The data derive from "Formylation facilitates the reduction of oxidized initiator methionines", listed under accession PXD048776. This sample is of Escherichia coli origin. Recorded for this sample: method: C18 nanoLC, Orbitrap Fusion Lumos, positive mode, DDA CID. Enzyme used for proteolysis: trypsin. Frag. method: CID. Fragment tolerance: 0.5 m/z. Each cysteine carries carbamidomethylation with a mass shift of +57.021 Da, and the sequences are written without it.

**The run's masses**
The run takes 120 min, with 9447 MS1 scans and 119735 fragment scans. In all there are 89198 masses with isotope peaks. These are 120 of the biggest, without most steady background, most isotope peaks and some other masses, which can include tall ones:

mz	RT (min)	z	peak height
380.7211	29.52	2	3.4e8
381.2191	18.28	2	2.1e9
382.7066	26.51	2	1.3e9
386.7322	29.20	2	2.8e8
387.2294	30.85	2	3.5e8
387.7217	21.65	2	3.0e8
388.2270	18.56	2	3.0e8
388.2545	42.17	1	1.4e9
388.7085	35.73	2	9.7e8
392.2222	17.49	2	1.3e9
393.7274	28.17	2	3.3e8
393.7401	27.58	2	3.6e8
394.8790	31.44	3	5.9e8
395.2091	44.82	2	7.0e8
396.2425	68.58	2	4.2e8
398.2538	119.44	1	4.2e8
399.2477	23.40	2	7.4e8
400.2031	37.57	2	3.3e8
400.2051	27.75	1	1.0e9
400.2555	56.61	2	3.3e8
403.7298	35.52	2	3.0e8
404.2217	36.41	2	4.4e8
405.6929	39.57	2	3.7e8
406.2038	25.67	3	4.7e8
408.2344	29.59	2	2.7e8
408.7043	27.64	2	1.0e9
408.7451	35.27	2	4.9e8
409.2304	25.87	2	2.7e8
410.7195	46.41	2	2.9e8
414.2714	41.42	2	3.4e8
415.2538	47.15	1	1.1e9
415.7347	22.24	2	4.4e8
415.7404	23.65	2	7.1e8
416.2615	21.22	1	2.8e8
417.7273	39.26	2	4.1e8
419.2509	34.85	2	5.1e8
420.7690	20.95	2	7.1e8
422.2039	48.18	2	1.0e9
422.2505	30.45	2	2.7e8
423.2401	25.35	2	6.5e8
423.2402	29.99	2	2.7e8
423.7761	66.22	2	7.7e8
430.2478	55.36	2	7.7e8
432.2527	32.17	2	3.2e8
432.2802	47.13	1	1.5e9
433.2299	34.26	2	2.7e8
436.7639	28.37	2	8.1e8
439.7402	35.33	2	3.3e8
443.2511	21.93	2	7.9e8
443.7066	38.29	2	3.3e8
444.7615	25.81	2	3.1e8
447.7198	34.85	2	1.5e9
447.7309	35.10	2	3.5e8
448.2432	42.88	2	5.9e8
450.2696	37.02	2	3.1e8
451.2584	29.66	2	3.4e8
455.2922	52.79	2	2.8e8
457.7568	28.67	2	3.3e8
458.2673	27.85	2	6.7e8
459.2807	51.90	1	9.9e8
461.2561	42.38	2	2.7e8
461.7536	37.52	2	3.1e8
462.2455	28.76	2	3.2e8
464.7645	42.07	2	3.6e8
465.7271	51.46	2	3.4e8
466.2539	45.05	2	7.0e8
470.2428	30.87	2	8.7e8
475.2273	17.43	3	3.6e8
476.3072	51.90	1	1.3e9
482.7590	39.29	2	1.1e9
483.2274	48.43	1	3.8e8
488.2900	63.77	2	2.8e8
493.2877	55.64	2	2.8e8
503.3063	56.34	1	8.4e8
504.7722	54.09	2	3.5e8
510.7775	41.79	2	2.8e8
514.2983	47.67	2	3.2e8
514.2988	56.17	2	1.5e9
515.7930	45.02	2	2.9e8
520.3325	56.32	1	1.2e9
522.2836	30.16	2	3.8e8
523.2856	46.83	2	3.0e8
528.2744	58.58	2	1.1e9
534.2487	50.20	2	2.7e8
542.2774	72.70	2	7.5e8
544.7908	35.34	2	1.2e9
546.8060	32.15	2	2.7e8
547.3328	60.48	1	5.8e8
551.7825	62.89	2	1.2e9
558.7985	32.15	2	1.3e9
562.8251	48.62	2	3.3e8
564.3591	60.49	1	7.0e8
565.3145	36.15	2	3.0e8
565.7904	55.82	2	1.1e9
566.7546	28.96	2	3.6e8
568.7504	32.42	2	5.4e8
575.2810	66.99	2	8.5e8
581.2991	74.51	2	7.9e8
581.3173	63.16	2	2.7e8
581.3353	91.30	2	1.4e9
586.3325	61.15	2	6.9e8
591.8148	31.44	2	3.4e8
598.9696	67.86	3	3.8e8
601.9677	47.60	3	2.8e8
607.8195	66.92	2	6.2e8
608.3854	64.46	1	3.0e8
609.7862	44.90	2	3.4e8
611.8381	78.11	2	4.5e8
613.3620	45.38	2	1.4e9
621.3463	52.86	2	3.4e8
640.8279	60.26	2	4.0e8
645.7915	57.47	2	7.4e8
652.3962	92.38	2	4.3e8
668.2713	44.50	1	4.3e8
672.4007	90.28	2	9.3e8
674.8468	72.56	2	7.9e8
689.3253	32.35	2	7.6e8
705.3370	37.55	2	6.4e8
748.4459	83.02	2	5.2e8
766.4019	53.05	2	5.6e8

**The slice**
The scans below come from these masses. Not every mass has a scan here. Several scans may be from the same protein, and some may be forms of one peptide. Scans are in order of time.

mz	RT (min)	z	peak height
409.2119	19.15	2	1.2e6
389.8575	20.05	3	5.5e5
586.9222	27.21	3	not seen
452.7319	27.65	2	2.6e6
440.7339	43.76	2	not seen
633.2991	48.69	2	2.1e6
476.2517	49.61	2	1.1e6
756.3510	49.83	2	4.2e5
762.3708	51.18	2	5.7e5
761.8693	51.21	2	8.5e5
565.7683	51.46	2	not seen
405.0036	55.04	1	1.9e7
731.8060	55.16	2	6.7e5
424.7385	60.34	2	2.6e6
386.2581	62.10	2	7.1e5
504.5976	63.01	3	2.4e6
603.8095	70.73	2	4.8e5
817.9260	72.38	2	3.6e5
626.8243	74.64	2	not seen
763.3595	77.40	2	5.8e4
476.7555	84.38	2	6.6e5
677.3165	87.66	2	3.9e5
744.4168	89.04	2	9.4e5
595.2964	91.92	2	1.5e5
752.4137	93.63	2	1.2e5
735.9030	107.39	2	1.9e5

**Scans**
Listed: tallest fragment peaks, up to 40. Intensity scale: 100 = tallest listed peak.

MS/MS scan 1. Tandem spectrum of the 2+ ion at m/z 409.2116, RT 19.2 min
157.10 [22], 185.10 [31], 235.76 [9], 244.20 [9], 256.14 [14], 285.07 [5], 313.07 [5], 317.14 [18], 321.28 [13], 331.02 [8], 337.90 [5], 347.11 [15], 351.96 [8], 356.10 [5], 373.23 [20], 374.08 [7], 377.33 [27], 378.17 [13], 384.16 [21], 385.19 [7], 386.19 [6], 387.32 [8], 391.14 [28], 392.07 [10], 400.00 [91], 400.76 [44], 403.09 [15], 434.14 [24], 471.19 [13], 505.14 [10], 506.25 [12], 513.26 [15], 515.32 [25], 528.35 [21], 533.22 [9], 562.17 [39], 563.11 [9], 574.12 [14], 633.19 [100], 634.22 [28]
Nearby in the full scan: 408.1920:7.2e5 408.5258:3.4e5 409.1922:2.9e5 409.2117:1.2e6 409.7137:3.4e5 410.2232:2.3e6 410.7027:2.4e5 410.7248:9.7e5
Assignments: y3 = 347.11, y4 = 434.14, y5 = 505.14, y6 = 562.17, y7 = 633.19, y7++ = 317.14, b2 = 185.10, b3 = 256.14, b4 = 313.07, b5 = 384.16, b6 = 471.19, b7 = 528.35, a4 = 285.07, a5 = 356.10, a2 or y1-H2O = 157.10, p-H2O++ = 400.00, b5 isotope = 385.19, y6 isotope = 563.11, y7 isotope = 634.22
Assignment: ALAGASGDR
Reliability: very high, 99%
From: Septum site-determining protein MinC (minC, Q8XDN0)

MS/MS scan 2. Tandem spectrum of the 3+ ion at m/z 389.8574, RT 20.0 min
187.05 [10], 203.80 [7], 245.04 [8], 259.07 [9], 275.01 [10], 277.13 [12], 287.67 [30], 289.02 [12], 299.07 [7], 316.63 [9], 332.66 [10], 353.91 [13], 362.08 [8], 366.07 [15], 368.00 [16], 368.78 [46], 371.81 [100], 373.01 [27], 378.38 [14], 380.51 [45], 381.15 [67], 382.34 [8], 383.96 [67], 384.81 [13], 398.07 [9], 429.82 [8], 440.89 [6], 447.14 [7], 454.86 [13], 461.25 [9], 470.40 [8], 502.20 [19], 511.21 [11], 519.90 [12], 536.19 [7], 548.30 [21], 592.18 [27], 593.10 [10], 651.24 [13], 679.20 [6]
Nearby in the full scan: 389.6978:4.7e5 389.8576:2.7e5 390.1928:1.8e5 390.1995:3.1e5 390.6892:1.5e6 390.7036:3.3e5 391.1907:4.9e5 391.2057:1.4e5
Assignments: y3++ = 187.05, y4 = 536.19, y5 = 651.24, y7++ = 447.14, b2 = 275.01, b4++ = 259.07, b5++ = 316.63, b6++ = 398.07, b7++ = 454.86, b8++ = 511.21, b8-H2O++ = 502.20, p-H2O+++ = 383.96
Assignment: HHNQDM[Dioxidation]IIK
Reliability: high, 90%
From: Ribosome maturation factor RimM (rimM, P0A7X8)

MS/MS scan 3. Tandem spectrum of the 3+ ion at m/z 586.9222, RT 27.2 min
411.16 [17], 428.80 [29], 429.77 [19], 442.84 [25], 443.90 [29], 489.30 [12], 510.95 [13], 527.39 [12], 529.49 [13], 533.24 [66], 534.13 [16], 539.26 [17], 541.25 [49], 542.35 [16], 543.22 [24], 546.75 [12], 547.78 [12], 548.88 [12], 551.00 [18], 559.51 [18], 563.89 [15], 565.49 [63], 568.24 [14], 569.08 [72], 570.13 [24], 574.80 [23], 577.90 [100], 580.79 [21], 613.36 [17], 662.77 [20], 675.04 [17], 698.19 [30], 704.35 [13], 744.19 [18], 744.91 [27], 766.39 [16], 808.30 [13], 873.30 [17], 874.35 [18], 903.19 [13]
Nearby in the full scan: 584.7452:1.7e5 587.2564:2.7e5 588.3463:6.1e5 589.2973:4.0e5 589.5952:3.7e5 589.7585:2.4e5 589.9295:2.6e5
Assignments: y3 = 411.16, y6 = 698.19, y8++ = 428.80, y13++ = 704.35, b8 = 903.19, b6 or b13++ = 675.04
Assignment: FGM[Oxidation]HADVESADGDVHR
Reliability: high, 90%
From: Small ribosomal subunit biogenesis GTPase RsgA (rsgA, Q8XDP1)

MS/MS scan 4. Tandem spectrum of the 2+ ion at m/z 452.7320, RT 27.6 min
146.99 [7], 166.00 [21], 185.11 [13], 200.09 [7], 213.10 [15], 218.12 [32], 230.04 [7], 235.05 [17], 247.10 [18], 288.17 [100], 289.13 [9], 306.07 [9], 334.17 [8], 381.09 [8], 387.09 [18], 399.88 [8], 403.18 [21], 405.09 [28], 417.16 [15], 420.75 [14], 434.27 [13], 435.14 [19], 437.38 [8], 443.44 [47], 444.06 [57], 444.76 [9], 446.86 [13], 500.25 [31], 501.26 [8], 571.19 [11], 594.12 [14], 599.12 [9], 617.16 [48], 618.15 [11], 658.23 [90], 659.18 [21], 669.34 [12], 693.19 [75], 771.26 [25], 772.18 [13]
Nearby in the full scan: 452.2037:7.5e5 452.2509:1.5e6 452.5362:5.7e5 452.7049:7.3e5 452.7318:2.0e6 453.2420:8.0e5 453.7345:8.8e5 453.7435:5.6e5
Assignments: y2 = 288.17, y3 = 403.18, y4 = 500.25, y5 = 571.19, y6 = 658.23, b2 = 247.10, b3 = 334.17, b4 = 405.09, b6 = 617.16, b2-NH3 = 230.04, b4-H2O = 387.09, b6-H2O = 599.12, a3 = 306.07, p-H2O++ = 444.06, y4 isotope = 501.26, b6 isotope = 618.15, y6 isotope = 659.18
Assignment: VM[Oxidation]SAPDIR
Reliability: very high, 99%
From: Probable GTP-binding protein EngB (engB, Q8X8H0)

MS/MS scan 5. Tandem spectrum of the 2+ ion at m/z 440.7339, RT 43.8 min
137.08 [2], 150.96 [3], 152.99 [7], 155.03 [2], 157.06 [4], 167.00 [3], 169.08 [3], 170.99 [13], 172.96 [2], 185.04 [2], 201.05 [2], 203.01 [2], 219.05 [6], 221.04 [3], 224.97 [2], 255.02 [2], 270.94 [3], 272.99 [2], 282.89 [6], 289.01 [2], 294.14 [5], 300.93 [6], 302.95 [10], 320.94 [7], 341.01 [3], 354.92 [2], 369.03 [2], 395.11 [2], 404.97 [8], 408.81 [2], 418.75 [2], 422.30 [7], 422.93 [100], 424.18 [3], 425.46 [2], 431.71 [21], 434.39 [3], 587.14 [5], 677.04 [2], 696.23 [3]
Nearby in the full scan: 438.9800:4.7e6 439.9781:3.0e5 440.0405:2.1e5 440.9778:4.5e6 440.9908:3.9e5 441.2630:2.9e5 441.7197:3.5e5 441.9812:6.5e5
Assignments: y2 = 294.14, y5 = 696.23, y6++ = 404.97, b2 = 185.04, b5 = 587.14, b2-H2O = 167.00, a2 = 157.06, p-H2O++ = 431.71
Assignment: ALALW[Dioxidation]M[Oxidation]K
Reliability: very low, 30%
From: Uncharacterized Nudix hydrolase YfcD (yfcD, P65558), if the peptide is right

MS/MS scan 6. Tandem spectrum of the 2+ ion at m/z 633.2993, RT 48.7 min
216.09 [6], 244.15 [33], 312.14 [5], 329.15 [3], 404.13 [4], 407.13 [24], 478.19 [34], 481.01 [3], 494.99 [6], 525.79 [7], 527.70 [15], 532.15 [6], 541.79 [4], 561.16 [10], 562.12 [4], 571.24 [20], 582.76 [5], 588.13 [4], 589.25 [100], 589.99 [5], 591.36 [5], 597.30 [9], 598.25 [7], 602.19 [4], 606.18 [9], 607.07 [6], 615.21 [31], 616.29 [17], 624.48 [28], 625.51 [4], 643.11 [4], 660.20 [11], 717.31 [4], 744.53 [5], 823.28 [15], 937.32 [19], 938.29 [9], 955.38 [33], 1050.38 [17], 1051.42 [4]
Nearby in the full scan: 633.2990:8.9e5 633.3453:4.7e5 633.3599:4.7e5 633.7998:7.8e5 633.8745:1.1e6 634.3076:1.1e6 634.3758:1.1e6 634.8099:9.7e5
Assignments: y3 = 404.13, y4 = 532.15, y5 = 660.20, y6 = 823.28, y7 = 937.32, y8 = 1050.38, y8++ = 525.79, y9++ = 582.76, b2 = 216.09, b3 = 329.15, b5 = 606.18, y5-NH3 = 643.11, b3-NH3 = 312.14, b5-H2O = 588.13, b5-NH3 = 589.25, b6-NH3 = 717.31, p-H2O++ = 624.48, y7 isotope = 938.29, y8 isotope = 1051.42
Assignment: TNLNYQQTHF
Reliability: very high, 99%
From: Probable GTP-binding protein EngB (engB, Q8X8H0)

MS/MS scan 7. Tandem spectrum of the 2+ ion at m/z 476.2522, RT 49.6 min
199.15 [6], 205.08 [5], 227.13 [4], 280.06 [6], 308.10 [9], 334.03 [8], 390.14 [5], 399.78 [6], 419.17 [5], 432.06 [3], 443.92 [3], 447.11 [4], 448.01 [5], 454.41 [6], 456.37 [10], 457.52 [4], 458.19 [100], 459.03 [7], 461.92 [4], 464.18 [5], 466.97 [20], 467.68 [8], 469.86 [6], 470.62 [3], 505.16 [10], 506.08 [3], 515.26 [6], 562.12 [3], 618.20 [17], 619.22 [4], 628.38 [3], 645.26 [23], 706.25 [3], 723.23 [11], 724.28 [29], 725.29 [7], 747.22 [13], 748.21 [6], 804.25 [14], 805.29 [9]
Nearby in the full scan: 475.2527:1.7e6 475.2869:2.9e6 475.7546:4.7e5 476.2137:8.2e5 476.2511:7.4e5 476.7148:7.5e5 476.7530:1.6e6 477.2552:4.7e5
Assignments: y5 = 618.20, y6 = 747.22, y7 = 804.25, b2 = 205.08, b3 = 334.03, b6 = 706.25, p-H2O++ = 466.97, y5 isotope = 619.22, y6 isotope = 748.21
Assignment: FGEQMIVK
Reliability: very high, 99%
From: Serine transporter SdaC (sdaC, P0AAD7)

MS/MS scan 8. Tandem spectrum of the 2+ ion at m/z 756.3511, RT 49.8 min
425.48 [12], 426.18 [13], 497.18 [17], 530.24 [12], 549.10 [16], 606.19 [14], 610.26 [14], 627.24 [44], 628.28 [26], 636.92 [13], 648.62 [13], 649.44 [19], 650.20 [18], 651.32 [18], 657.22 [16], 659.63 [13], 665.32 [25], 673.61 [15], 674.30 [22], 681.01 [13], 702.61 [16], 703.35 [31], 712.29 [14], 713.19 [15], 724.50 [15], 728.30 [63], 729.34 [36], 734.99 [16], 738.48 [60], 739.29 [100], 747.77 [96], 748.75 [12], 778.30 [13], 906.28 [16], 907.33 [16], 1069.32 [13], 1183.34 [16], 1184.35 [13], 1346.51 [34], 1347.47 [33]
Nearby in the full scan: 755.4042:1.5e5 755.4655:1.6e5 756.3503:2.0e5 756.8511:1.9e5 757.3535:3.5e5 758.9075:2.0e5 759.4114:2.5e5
Against scan 6, the neutral mass is about 246.10 Da heavier. The peaks in common include scan 6's b5. Moved by the same mass: scan 6's y3 to 650.20 (y5 here), y4 to 778.30 (y6 here), y5 to 906.28 (y7 here), y6 to 1069.32 (y8 here), y7 to 1183.34 (y9 here).
Assignments: y4 = 549.10, y5 = 650.20, y6 = 778.30, y7 = 906.28, y8 = 1069.32, y9 = 1183.34, y10++ = 648.62, b5 = 606.19, b11 = 1346.51, b4-NH3 = 426.18, y9 isotope = 1184.35, b11 isotope = 1347.47
Assignment: TNLNYQQTHFVM[Oxidation]
Reliability: very high, 99%
From: Probable GTP-binding protein EngB (engB, Q8X8H0)

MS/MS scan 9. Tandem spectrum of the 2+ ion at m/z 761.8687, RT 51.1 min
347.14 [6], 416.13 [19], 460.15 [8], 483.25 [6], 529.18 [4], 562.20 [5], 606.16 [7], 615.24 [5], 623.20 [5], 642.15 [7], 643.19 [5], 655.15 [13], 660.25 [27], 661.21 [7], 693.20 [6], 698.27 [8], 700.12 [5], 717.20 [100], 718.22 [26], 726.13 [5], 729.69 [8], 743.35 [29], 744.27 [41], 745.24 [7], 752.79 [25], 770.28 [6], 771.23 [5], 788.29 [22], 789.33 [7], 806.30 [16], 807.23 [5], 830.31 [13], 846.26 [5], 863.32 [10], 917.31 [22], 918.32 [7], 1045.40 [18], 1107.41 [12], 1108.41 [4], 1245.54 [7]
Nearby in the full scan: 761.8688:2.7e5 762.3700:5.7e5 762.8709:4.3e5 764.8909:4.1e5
Assignments: y4 = 416.13, y6 = 660.25, y7 = 717.20, y8 = 830.31, y9 = 917.31, y10 = 1045.40, y12 = 1245.54, y12++ = 623.20, b5 = 606.16, b6 = 693.20, b7 = 806.30, b8 = 863.32, b10 = 1107.41, y6-H2O = 642.15, y7-NH3 = 700.12, b3-H2O = 347.14, b4-H2O = 460.15, b7-H2O = 788.29, b8-NH3 = 846.26, p-H2O++ = 752.79, y6 isotope = 661.21, y7 isotope = 718.22, b7 isotope = 807.23, y9 isotope = 918.32, b10 isotope = 1108.41
Assignment: NYSIQSIGPM[Oxidation]PGSR
Reliability: very high, 99%
From: mRNA endoribonuclease toxin LS (rnlA, P52129)

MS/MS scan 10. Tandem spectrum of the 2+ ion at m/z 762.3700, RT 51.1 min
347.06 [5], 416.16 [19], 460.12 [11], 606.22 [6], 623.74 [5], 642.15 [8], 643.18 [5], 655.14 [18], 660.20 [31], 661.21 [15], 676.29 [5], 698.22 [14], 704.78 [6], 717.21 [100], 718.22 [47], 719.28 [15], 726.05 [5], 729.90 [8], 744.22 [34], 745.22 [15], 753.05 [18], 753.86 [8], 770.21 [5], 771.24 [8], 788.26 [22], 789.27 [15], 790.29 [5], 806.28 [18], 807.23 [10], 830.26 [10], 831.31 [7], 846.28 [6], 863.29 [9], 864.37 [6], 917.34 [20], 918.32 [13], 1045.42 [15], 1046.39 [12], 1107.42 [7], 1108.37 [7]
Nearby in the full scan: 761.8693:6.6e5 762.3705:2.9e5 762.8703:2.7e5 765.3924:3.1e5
Assignments: y4 = 416.16, y6 = 660.20, y7 = 717.21, y8 = 830.26, y9 = 917.34, y10 = 1045.42, y13++ = 704.78, b5 = 606.22, b7 = 806.28, b8 = 863.29, b10 = 1107.42, y6-H2O = 642.15, b3-H2O = 347.06, b4-H2O = 460.12, b6-NH3 = 676.29, b7-H2O = 788.26, b8-NH3 = 846.28, p-H2O++ = 753.05, y6 isotope = 661.21, y7 isotope = 718.22, b7 isotope = 807.23, y8 isotope = 831.31, b8 isotope = 864.37, y9 isotope = 918.32, y10 isotope = 1046.39
Assignment: NYSIQSIGPM[Oxidation]PGSR picked at isotope +1
Reliability: high, 90%
Close rivals: NYSIQSIGP[Oxidation]MPGSR picked at isotope +1 (very low, 5%)
The site of the modification is ambiguous.
From: mRNA endoribonuclease toxin LS (rnlA, P52129)

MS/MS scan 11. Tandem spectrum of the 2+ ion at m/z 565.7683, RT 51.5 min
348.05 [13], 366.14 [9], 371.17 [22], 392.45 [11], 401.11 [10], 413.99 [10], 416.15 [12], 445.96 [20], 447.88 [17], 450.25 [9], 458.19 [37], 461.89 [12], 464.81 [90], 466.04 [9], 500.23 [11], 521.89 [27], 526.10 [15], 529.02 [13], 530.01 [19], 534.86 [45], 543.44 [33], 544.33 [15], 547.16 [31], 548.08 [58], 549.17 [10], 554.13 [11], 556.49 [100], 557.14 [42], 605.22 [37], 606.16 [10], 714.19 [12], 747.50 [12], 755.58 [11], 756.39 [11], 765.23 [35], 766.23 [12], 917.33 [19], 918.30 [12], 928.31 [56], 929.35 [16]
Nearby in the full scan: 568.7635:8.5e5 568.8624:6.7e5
Assignments: y3 = 371.17, y4 = 458.19, y5 = 605.22, y6 = 765.23, y7 = 928.31, y7++ = 464.81, b3 = 366.14, b4 = 526.10, b3-H2O = 348.05, p-H2O++ = 556.49, y5 isotope = 606.16, y6 isotope = 766.23, y7 isotope = 929.35
Assignment: TTYCFSPVR
Reliability: very high, 99%
From: Large ribosomal RNA subunit accumulation protein YceD (yceD, P0AB30)

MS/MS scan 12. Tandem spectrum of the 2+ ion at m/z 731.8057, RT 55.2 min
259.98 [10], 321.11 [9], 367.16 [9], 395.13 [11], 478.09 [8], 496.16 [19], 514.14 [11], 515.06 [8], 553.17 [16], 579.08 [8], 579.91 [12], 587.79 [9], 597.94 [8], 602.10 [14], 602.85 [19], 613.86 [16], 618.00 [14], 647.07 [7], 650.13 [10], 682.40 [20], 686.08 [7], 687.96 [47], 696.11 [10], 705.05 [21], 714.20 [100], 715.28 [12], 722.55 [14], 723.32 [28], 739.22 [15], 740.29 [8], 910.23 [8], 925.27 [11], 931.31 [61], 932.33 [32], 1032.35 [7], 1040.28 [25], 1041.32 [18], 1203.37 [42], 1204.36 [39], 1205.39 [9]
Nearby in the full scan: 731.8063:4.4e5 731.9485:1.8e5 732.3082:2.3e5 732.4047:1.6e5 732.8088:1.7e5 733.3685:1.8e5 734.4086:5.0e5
Assignments: y4 = 553.17, y5 = 739.22, y7 = 925.27, y8 = 1040.28, y9 = 1203.37, y9++ = 602.10, y10++ = 682.40, b2 = 259.98, b7 = 910.23, a3 = 395.13, a6 = 696.11, p-H2O++ = 722.55, y5 isotope = 740.29, y8 isotope = 1041.32, y9 isotope = 1204.36
Assignment: VCYN[Deamidated]GEWYNTR
Reliability: very high, 98%
From: Inner membrane protein YlaC (ylaC, P0AAS1)

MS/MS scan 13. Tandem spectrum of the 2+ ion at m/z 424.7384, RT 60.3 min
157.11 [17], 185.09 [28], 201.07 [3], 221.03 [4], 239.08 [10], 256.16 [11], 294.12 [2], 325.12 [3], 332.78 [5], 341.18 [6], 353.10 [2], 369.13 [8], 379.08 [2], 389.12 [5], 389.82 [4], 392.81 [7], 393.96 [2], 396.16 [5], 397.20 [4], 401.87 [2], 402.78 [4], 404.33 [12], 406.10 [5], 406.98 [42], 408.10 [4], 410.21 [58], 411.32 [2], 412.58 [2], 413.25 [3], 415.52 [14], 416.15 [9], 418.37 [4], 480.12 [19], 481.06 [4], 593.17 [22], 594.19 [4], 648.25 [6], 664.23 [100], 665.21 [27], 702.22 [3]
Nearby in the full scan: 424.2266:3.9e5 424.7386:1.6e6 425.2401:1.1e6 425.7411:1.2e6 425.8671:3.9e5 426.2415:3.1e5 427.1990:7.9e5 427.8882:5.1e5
Assignments: y2 = 294.12, y3 = 480.12, y4 = 593.17, y5 = 664.23, y6++ = 389.12, b2 = 185.09, b3 = 256.16, b4 = 369.13, b6 = 702.22, b3-NH3 = 239.08, a2 = 157.11, a4 = 341.18, p-H2O++ = 415.52, y3 isotope = 481.06, y4 isotope = 594.19, y5 isotope = 665.21
Assignment: ALALWM[Oxidation]K
Reliability: very high, 99%
From: Uncharacterized Nudix hydrolase YfcD (yfcD, P65558)

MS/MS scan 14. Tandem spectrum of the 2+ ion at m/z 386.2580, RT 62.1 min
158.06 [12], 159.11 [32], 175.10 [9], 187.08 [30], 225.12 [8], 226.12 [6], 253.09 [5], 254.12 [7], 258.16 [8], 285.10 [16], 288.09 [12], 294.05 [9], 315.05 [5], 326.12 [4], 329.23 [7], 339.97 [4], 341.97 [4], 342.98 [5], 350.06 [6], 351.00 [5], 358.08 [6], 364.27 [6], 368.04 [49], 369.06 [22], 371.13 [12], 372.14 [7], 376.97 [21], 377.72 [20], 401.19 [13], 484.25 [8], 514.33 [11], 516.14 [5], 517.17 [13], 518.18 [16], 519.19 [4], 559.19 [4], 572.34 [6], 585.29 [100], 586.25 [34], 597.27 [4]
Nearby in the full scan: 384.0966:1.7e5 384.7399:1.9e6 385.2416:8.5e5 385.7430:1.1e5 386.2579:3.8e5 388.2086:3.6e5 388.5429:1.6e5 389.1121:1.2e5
Assignments: y1 = 175.10, y2 = 288.09, y3 = 401.19, y4 = 514.33, b3 = 258.16, b4 = 371.13, b5 = 484.25, b6 = 597.27, y1-NH3 = 158.06
Assignment: GISLILR
Reliability: high, 95%
From: Uncharacterized protein (ECs_5721, A0A2Z5XKP0)

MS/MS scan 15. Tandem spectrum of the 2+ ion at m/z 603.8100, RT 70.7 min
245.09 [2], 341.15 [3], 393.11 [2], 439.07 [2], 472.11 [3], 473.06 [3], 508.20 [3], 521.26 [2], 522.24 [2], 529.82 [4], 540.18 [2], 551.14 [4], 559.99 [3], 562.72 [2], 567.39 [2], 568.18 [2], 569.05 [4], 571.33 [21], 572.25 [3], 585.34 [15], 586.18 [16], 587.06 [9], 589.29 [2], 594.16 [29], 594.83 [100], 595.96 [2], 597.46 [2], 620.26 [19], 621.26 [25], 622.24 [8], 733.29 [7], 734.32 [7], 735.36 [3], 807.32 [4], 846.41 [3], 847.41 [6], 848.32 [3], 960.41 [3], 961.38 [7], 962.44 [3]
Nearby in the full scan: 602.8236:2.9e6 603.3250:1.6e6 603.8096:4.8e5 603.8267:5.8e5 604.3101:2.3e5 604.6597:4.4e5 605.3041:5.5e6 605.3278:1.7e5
Assignments: y3 = 393.11, y4 = 508.20, y5 = 621.26, y7 = 807.32, b6 = 586.18, b6-H2O = 568.18, b6-NH3 = 569.05, p-H2O++ = 594.83, y5 isotope = 622.24
Assignment: QAAESVIDAFR
Reliability: high, 95%
From: Ribosomal protein bS6--L-glutamate ligase (rimK, P0C0U5)

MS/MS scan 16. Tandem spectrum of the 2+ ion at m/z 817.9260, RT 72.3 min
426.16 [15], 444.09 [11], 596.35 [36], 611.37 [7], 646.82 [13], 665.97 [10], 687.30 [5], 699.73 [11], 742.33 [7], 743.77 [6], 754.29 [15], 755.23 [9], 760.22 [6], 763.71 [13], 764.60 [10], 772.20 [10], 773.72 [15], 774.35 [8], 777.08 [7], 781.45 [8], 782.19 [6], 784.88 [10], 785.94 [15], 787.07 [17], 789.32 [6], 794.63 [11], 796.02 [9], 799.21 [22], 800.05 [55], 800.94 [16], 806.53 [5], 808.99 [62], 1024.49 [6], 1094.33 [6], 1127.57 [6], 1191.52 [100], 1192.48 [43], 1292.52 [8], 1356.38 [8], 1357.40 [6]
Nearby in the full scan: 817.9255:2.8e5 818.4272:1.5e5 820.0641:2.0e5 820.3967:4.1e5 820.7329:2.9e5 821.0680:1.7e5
Assignments: y5 = 611.37, y7 = 781.45, y10 = 1094.33, y11 = 1191.52, y11++ = 596.35, y12 = 1292.52, y12++ = 646.82, b5 = 444.09, b11 = 1024.49, b5-H2O = 426.16, p-H2O++ = 808.99, y11 isotope = 1192.48
Assignment: LTGATPPDTGIFGIM[Oxidation]K
Reliability: high, 90%
From: Sulfate transporter CysZ (cysZ, P0A6J4)

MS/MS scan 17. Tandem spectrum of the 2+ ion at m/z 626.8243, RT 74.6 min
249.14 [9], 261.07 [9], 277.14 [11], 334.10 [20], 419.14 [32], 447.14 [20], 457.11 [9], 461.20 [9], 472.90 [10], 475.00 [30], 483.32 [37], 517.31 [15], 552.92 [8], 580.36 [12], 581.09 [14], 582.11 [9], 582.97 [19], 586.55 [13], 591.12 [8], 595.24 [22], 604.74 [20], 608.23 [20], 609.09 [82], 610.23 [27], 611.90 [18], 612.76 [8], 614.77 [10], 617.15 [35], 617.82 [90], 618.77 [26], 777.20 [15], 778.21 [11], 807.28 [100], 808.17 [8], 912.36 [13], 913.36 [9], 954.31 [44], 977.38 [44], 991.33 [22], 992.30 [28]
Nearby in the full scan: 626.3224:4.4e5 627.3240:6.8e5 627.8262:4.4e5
Assignments: no assignments
Assignment: not identified

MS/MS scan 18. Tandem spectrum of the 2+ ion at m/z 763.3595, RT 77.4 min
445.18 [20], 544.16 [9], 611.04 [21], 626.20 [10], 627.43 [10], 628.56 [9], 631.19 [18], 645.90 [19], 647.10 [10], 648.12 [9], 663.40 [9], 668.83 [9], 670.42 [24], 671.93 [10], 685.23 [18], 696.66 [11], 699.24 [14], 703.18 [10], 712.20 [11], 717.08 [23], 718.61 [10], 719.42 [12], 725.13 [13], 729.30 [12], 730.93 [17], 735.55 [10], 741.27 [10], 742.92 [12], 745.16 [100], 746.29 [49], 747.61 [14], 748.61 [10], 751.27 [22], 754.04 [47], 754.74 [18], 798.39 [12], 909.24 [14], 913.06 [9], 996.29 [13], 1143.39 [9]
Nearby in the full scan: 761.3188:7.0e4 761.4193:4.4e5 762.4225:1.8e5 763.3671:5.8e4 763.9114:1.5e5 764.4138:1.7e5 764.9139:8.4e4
Assignments: y4 = 445.18, y5 = 544.16, y6 = 631.19, y7 = 746.29, y8 = 909.24, y9 = 996.29, y10 = 1143.39, y11++ = 645.90, p-H2O++ = 754.04
Assignment: AYFFSYDSVAQAR picked at isotope +1
Reliability: very high, 99%
From: Evolved beta-galactosidase subunit alpha (ebgA, P06864)

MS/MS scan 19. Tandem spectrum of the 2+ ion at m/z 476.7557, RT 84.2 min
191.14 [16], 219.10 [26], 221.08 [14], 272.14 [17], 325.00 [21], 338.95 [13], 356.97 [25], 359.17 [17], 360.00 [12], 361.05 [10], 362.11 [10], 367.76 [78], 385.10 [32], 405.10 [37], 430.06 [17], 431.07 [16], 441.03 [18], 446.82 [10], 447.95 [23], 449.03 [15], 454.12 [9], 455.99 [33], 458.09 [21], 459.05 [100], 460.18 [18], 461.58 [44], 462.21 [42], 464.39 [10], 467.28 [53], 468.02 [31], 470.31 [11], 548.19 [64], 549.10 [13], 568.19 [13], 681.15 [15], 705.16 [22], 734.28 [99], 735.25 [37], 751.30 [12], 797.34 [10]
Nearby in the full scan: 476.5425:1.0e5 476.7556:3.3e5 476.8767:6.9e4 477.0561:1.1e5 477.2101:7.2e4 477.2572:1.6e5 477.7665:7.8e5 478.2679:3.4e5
Assignments: y2 = 272.14, y3 = 385.10, y4 = 548.19, y5 = 734.28, y5++ = 367.76, b2 = 219.10, b3 = 405.10, b4 = 568.19, b5 = 681.15, a2 = 191.14, p-H2O++ = 468.02, y4 isotope = 549.10, y5 isotope = 735.25
Assignment: FAWYLPR
Reliability: high, 95%
From: Sulfate transporter CysZ (cysZ, P0A6J4)

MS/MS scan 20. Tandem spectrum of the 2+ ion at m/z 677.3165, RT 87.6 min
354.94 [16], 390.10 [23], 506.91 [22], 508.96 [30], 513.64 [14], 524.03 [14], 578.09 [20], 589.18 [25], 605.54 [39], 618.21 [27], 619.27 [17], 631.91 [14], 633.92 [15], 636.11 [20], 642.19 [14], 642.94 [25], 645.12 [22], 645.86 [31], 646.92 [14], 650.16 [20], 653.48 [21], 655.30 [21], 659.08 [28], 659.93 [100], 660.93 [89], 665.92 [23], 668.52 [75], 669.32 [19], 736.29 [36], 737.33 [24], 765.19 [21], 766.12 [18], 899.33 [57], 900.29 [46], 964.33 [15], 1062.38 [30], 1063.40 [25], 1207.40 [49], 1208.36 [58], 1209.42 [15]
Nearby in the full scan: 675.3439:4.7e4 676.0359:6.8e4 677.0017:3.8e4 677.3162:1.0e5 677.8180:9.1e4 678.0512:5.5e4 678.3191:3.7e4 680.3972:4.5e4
Assignments: y3 = 390.10, y5 = 589.18, y6 = 736.29, y7 = 899.33, y8 = 1062.38, y9 = 1209.42, y9++ = 605.54, y10++ = 633.92, b5 = 618.21, b6 = 765.19, b8 = 964.33, b10 = 1207.40, p-H2O++ = 668.52, y8 isotope = 1063.40
Assignment: SGFYYFAQGWK
Reliability: very high, 99%
From: Sulfate transporter CysZ (cysZ, P0A6J4)

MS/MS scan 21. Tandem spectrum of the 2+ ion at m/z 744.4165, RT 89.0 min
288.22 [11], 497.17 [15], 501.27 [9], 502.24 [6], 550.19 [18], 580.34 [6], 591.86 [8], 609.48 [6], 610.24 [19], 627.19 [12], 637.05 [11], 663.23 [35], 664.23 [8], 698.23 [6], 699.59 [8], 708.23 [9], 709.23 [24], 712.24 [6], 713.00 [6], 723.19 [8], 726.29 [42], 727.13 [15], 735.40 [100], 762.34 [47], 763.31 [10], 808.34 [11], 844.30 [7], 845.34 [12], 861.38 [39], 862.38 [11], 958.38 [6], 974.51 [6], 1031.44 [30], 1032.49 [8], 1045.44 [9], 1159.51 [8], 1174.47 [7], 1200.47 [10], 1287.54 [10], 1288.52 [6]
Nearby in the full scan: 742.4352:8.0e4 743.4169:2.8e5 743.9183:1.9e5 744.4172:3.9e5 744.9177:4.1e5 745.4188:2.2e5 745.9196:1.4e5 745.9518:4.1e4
Assignments: y2 = 288.22, y4 = 550.19, y5 = 663.23, y6 = 762.34, y7 = 861.38, y8 = 974.51, y9 = 1031.44, y10 = 1159.51, y10++ = 580.34, y11++ = 637.05, b6 = 627.19, b7 = 726.29, b11 = 1200.47, y7-NH3 = 844.30, b5-NH3 = 497.17, b6-NH3 = 610.24, b7-H2O = 708.23, b7-NH3 = 709.23, b8-NH3 = 808.34, a7 = 698.23, p-H2O++ = 735.40, y5 isotope = 664.23, b7 isotope = 727.13, y6 isotope = 763.31, y7 isotope = 862.38, y9 isotope = 1032.49
Assignment: QSLQGLVVLM[Oxidation]DIR
Reliability: very high, 99%
From: Probable GTP-binding protein EngB (engB, Q8X8H0)

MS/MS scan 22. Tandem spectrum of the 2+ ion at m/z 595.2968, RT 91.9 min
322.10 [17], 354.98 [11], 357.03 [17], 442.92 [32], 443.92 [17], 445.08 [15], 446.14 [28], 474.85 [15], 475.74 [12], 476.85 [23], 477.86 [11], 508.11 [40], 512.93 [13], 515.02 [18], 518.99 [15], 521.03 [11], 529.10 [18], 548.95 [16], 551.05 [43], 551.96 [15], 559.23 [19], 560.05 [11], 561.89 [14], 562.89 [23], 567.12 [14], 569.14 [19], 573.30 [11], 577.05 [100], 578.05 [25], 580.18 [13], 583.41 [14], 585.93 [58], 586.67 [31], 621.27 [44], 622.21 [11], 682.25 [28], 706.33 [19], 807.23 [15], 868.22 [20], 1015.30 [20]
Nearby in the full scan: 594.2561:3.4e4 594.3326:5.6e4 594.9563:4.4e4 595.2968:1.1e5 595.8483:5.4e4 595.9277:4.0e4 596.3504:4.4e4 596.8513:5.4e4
Compared with scan 15, this peptide measures about 17.03 Da lighter. The peaks in common include scan 15's y4, y5 and y7. Shifted by that mass: scan 15's b6 to 569.14.
Assignments: y2 = 322.10, y4 = 508.11, y5 = 621.27, y7 = 807.23, b6 = 569.14, b7 = 682.25, b9 = 868.22, b10 = 1015.30, b6-H2O = 551.05, a4 = 354.98, p-H2O++ = 585.93, b6-H2O isotope = 551.96, y5 isotope = 622.21
Assignment: [Gln->pyro-Glu]-QAAESVIDAFR
Reliability: very high, 98%
From: Ribosomal protein bS6--L-glutamate ligase (rimK, P0C0U5)

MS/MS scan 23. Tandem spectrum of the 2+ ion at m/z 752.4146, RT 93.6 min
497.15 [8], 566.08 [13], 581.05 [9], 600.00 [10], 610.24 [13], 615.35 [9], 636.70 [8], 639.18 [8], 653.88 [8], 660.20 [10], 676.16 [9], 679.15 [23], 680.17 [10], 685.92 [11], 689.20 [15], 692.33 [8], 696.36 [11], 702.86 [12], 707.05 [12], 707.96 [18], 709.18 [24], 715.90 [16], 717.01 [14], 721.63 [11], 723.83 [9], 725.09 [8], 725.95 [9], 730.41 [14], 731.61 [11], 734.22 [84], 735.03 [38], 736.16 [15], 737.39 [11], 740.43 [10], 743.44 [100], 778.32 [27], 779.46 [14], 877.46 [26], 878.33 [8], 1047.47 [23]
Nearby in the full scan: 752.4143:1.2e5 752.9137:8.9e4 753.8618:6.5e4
Assignments: y4 = 566.08, y5 = 679.15, y6 = 778.32, y7 = 877.46, y9 = 1047.47, b5-NH3 = 497.15, b6-NH3 = 610.24, p-H2O++ = 743.44, y5 isotope = 680.17, y6 isotope = 779.46, y7 isotope = 878.33
Assignment: QSLQGLVVLM[Dioxidation]DIR
Reliability: low, 40%
From: Probable GTP-binding protein EngB (engB, Q8X8H0), if the peptide is right

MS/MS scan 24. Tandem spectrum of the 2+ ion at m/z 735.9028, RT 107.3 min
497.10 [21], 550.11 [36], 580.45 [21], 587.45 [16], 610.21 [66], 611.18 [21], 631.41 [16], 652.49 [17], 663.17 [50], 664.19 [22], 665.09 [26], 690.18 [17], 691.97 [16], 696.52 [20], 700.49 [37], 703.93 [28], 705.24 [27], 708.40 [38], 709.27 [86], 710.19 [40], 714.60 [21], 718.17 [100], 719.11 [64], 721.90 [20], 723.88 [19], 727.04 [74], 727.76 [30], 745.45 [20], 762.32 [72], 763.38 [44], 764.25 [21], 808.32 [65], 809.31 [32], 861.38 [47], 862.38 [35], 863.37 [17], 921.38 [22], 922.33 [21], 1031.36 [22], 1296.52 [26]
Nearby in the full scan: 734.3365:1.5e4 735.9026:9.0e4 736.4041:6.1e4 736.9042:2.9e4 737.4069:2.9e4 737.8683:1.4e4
Relative to scan 21, this peptide measures about 17.03 Da lighter. Shared peaks include that scan's y4, y5, y6, y7, y9 and y10++. Moved by the same mass: that scan's b6 to 610.21, b7 to 709.27.
Assignments: y4 = 550.11, y5 = 663.17, y6 = 762.32, y7 = 861.38, y9 = 1031.36, y10++ = 580.45, b5 = 497.10, b6 = 610.21, b7 = 709.27, b8 = 808.32, b9 = 921.38, b12 = 1296.52, p-H2O++ = 727.04, p-NH3++ = 727.76, b6 isotope = 611.18, y5 isotope = 664.19, b7 isotope = 710.19, y6 isotope = 763.38, b8 isotope = 809.31
Assignment: [Gln->pyro-Glu]-QSLQGLVVLM[Oxidation]DIR
Reliability: very high, 99%
From: Probable GTP-binding protein EngB (engB, Q8X8H0)

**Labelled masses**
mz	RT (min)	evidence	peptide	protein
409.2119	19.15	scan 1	ALAGASGDR	minC
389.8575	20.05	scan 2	HHNQDM[Dioxidation]IIK	rimM
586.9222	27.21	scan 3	FGM[Oxidation]HADVESADGDVHR	rsgA
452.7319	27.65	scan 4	VM[Oxidation]SAPDIR	engB
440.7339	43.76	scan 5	ALALW[Dioxidation]M[Oxidation]K (only a guess)	yfcD, if the peptide is right
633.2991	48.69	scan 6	TNLNYQQTHF	engB
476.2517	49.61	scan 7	FGEQMIVK	sdaC
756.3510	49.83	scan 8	TNLNYQQTHFVM[Oxidation]	engB
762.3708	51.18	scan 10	NYSIQSIGPM[Oxidation]PGSR picked at isotope +1 (site uncertain)	rnlA
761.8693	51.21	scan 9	NYSIQSIGPM[Oxidation]PGSR	rnlA
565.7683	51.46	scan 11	TTYCFSPVR	yceD
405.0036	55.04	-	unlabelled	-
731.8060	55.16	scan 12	VCYN[Deamidated]GEWYNTR	ylaC
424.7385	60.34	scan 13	ALALWM[Oxidation]K	yfcD
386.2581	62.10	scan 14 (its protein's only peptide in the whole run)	GISLILR	Uncharacterized protein (A0A2Z5XKP0) (rests on one peptide)
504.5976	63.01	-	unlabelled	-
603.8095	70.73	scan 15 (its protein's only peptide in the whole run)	QAAESVIDAFR	rimK (rests on one peptide)
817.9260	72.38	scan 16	LTGATPPDTGIFGIM[Oxidation]K	cysZ
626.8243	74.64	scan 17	unlabelled	-
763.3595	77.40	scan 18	AYFFSYDSVAQAR picked at isotope +1	ebgA
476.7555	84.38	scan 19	FAWYLPR	cysZ
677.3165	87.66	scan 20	SGFYYFAQGWK	cysZ
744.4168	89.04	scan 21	QSLQGLVVLM[Oxidation]DIR	engB
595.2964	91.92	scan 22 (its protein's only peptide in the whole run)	[Gln->pyro-Glu]-QAAESVIDAFR	rimK (rests on one peptide)
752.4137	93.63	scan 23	QSLQGLVVLM[Dioxidation]DIR (only a guess)	engB, if the peptide is right
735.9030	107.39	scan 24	[Gln->pyro-Glu]-QSLQGLVVLM[Oxidation]DIR	engB

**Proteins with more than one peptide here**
- Scans 4, 6, 8, 21 and 24: 4 peptides of Probable GTP-binding protein EngB (engB, Q8X8H0). These scans cover residues 2-19 and 107-119 of its 210 residues. Scan 23 may belong here too.
- Scans 16, 19 and 20: 3 peptides of Sulfate transporter CysZ (cysZ, P0A6J4). These scans cover residues 11-21, 115-130 and 143-149 of its 253 residues.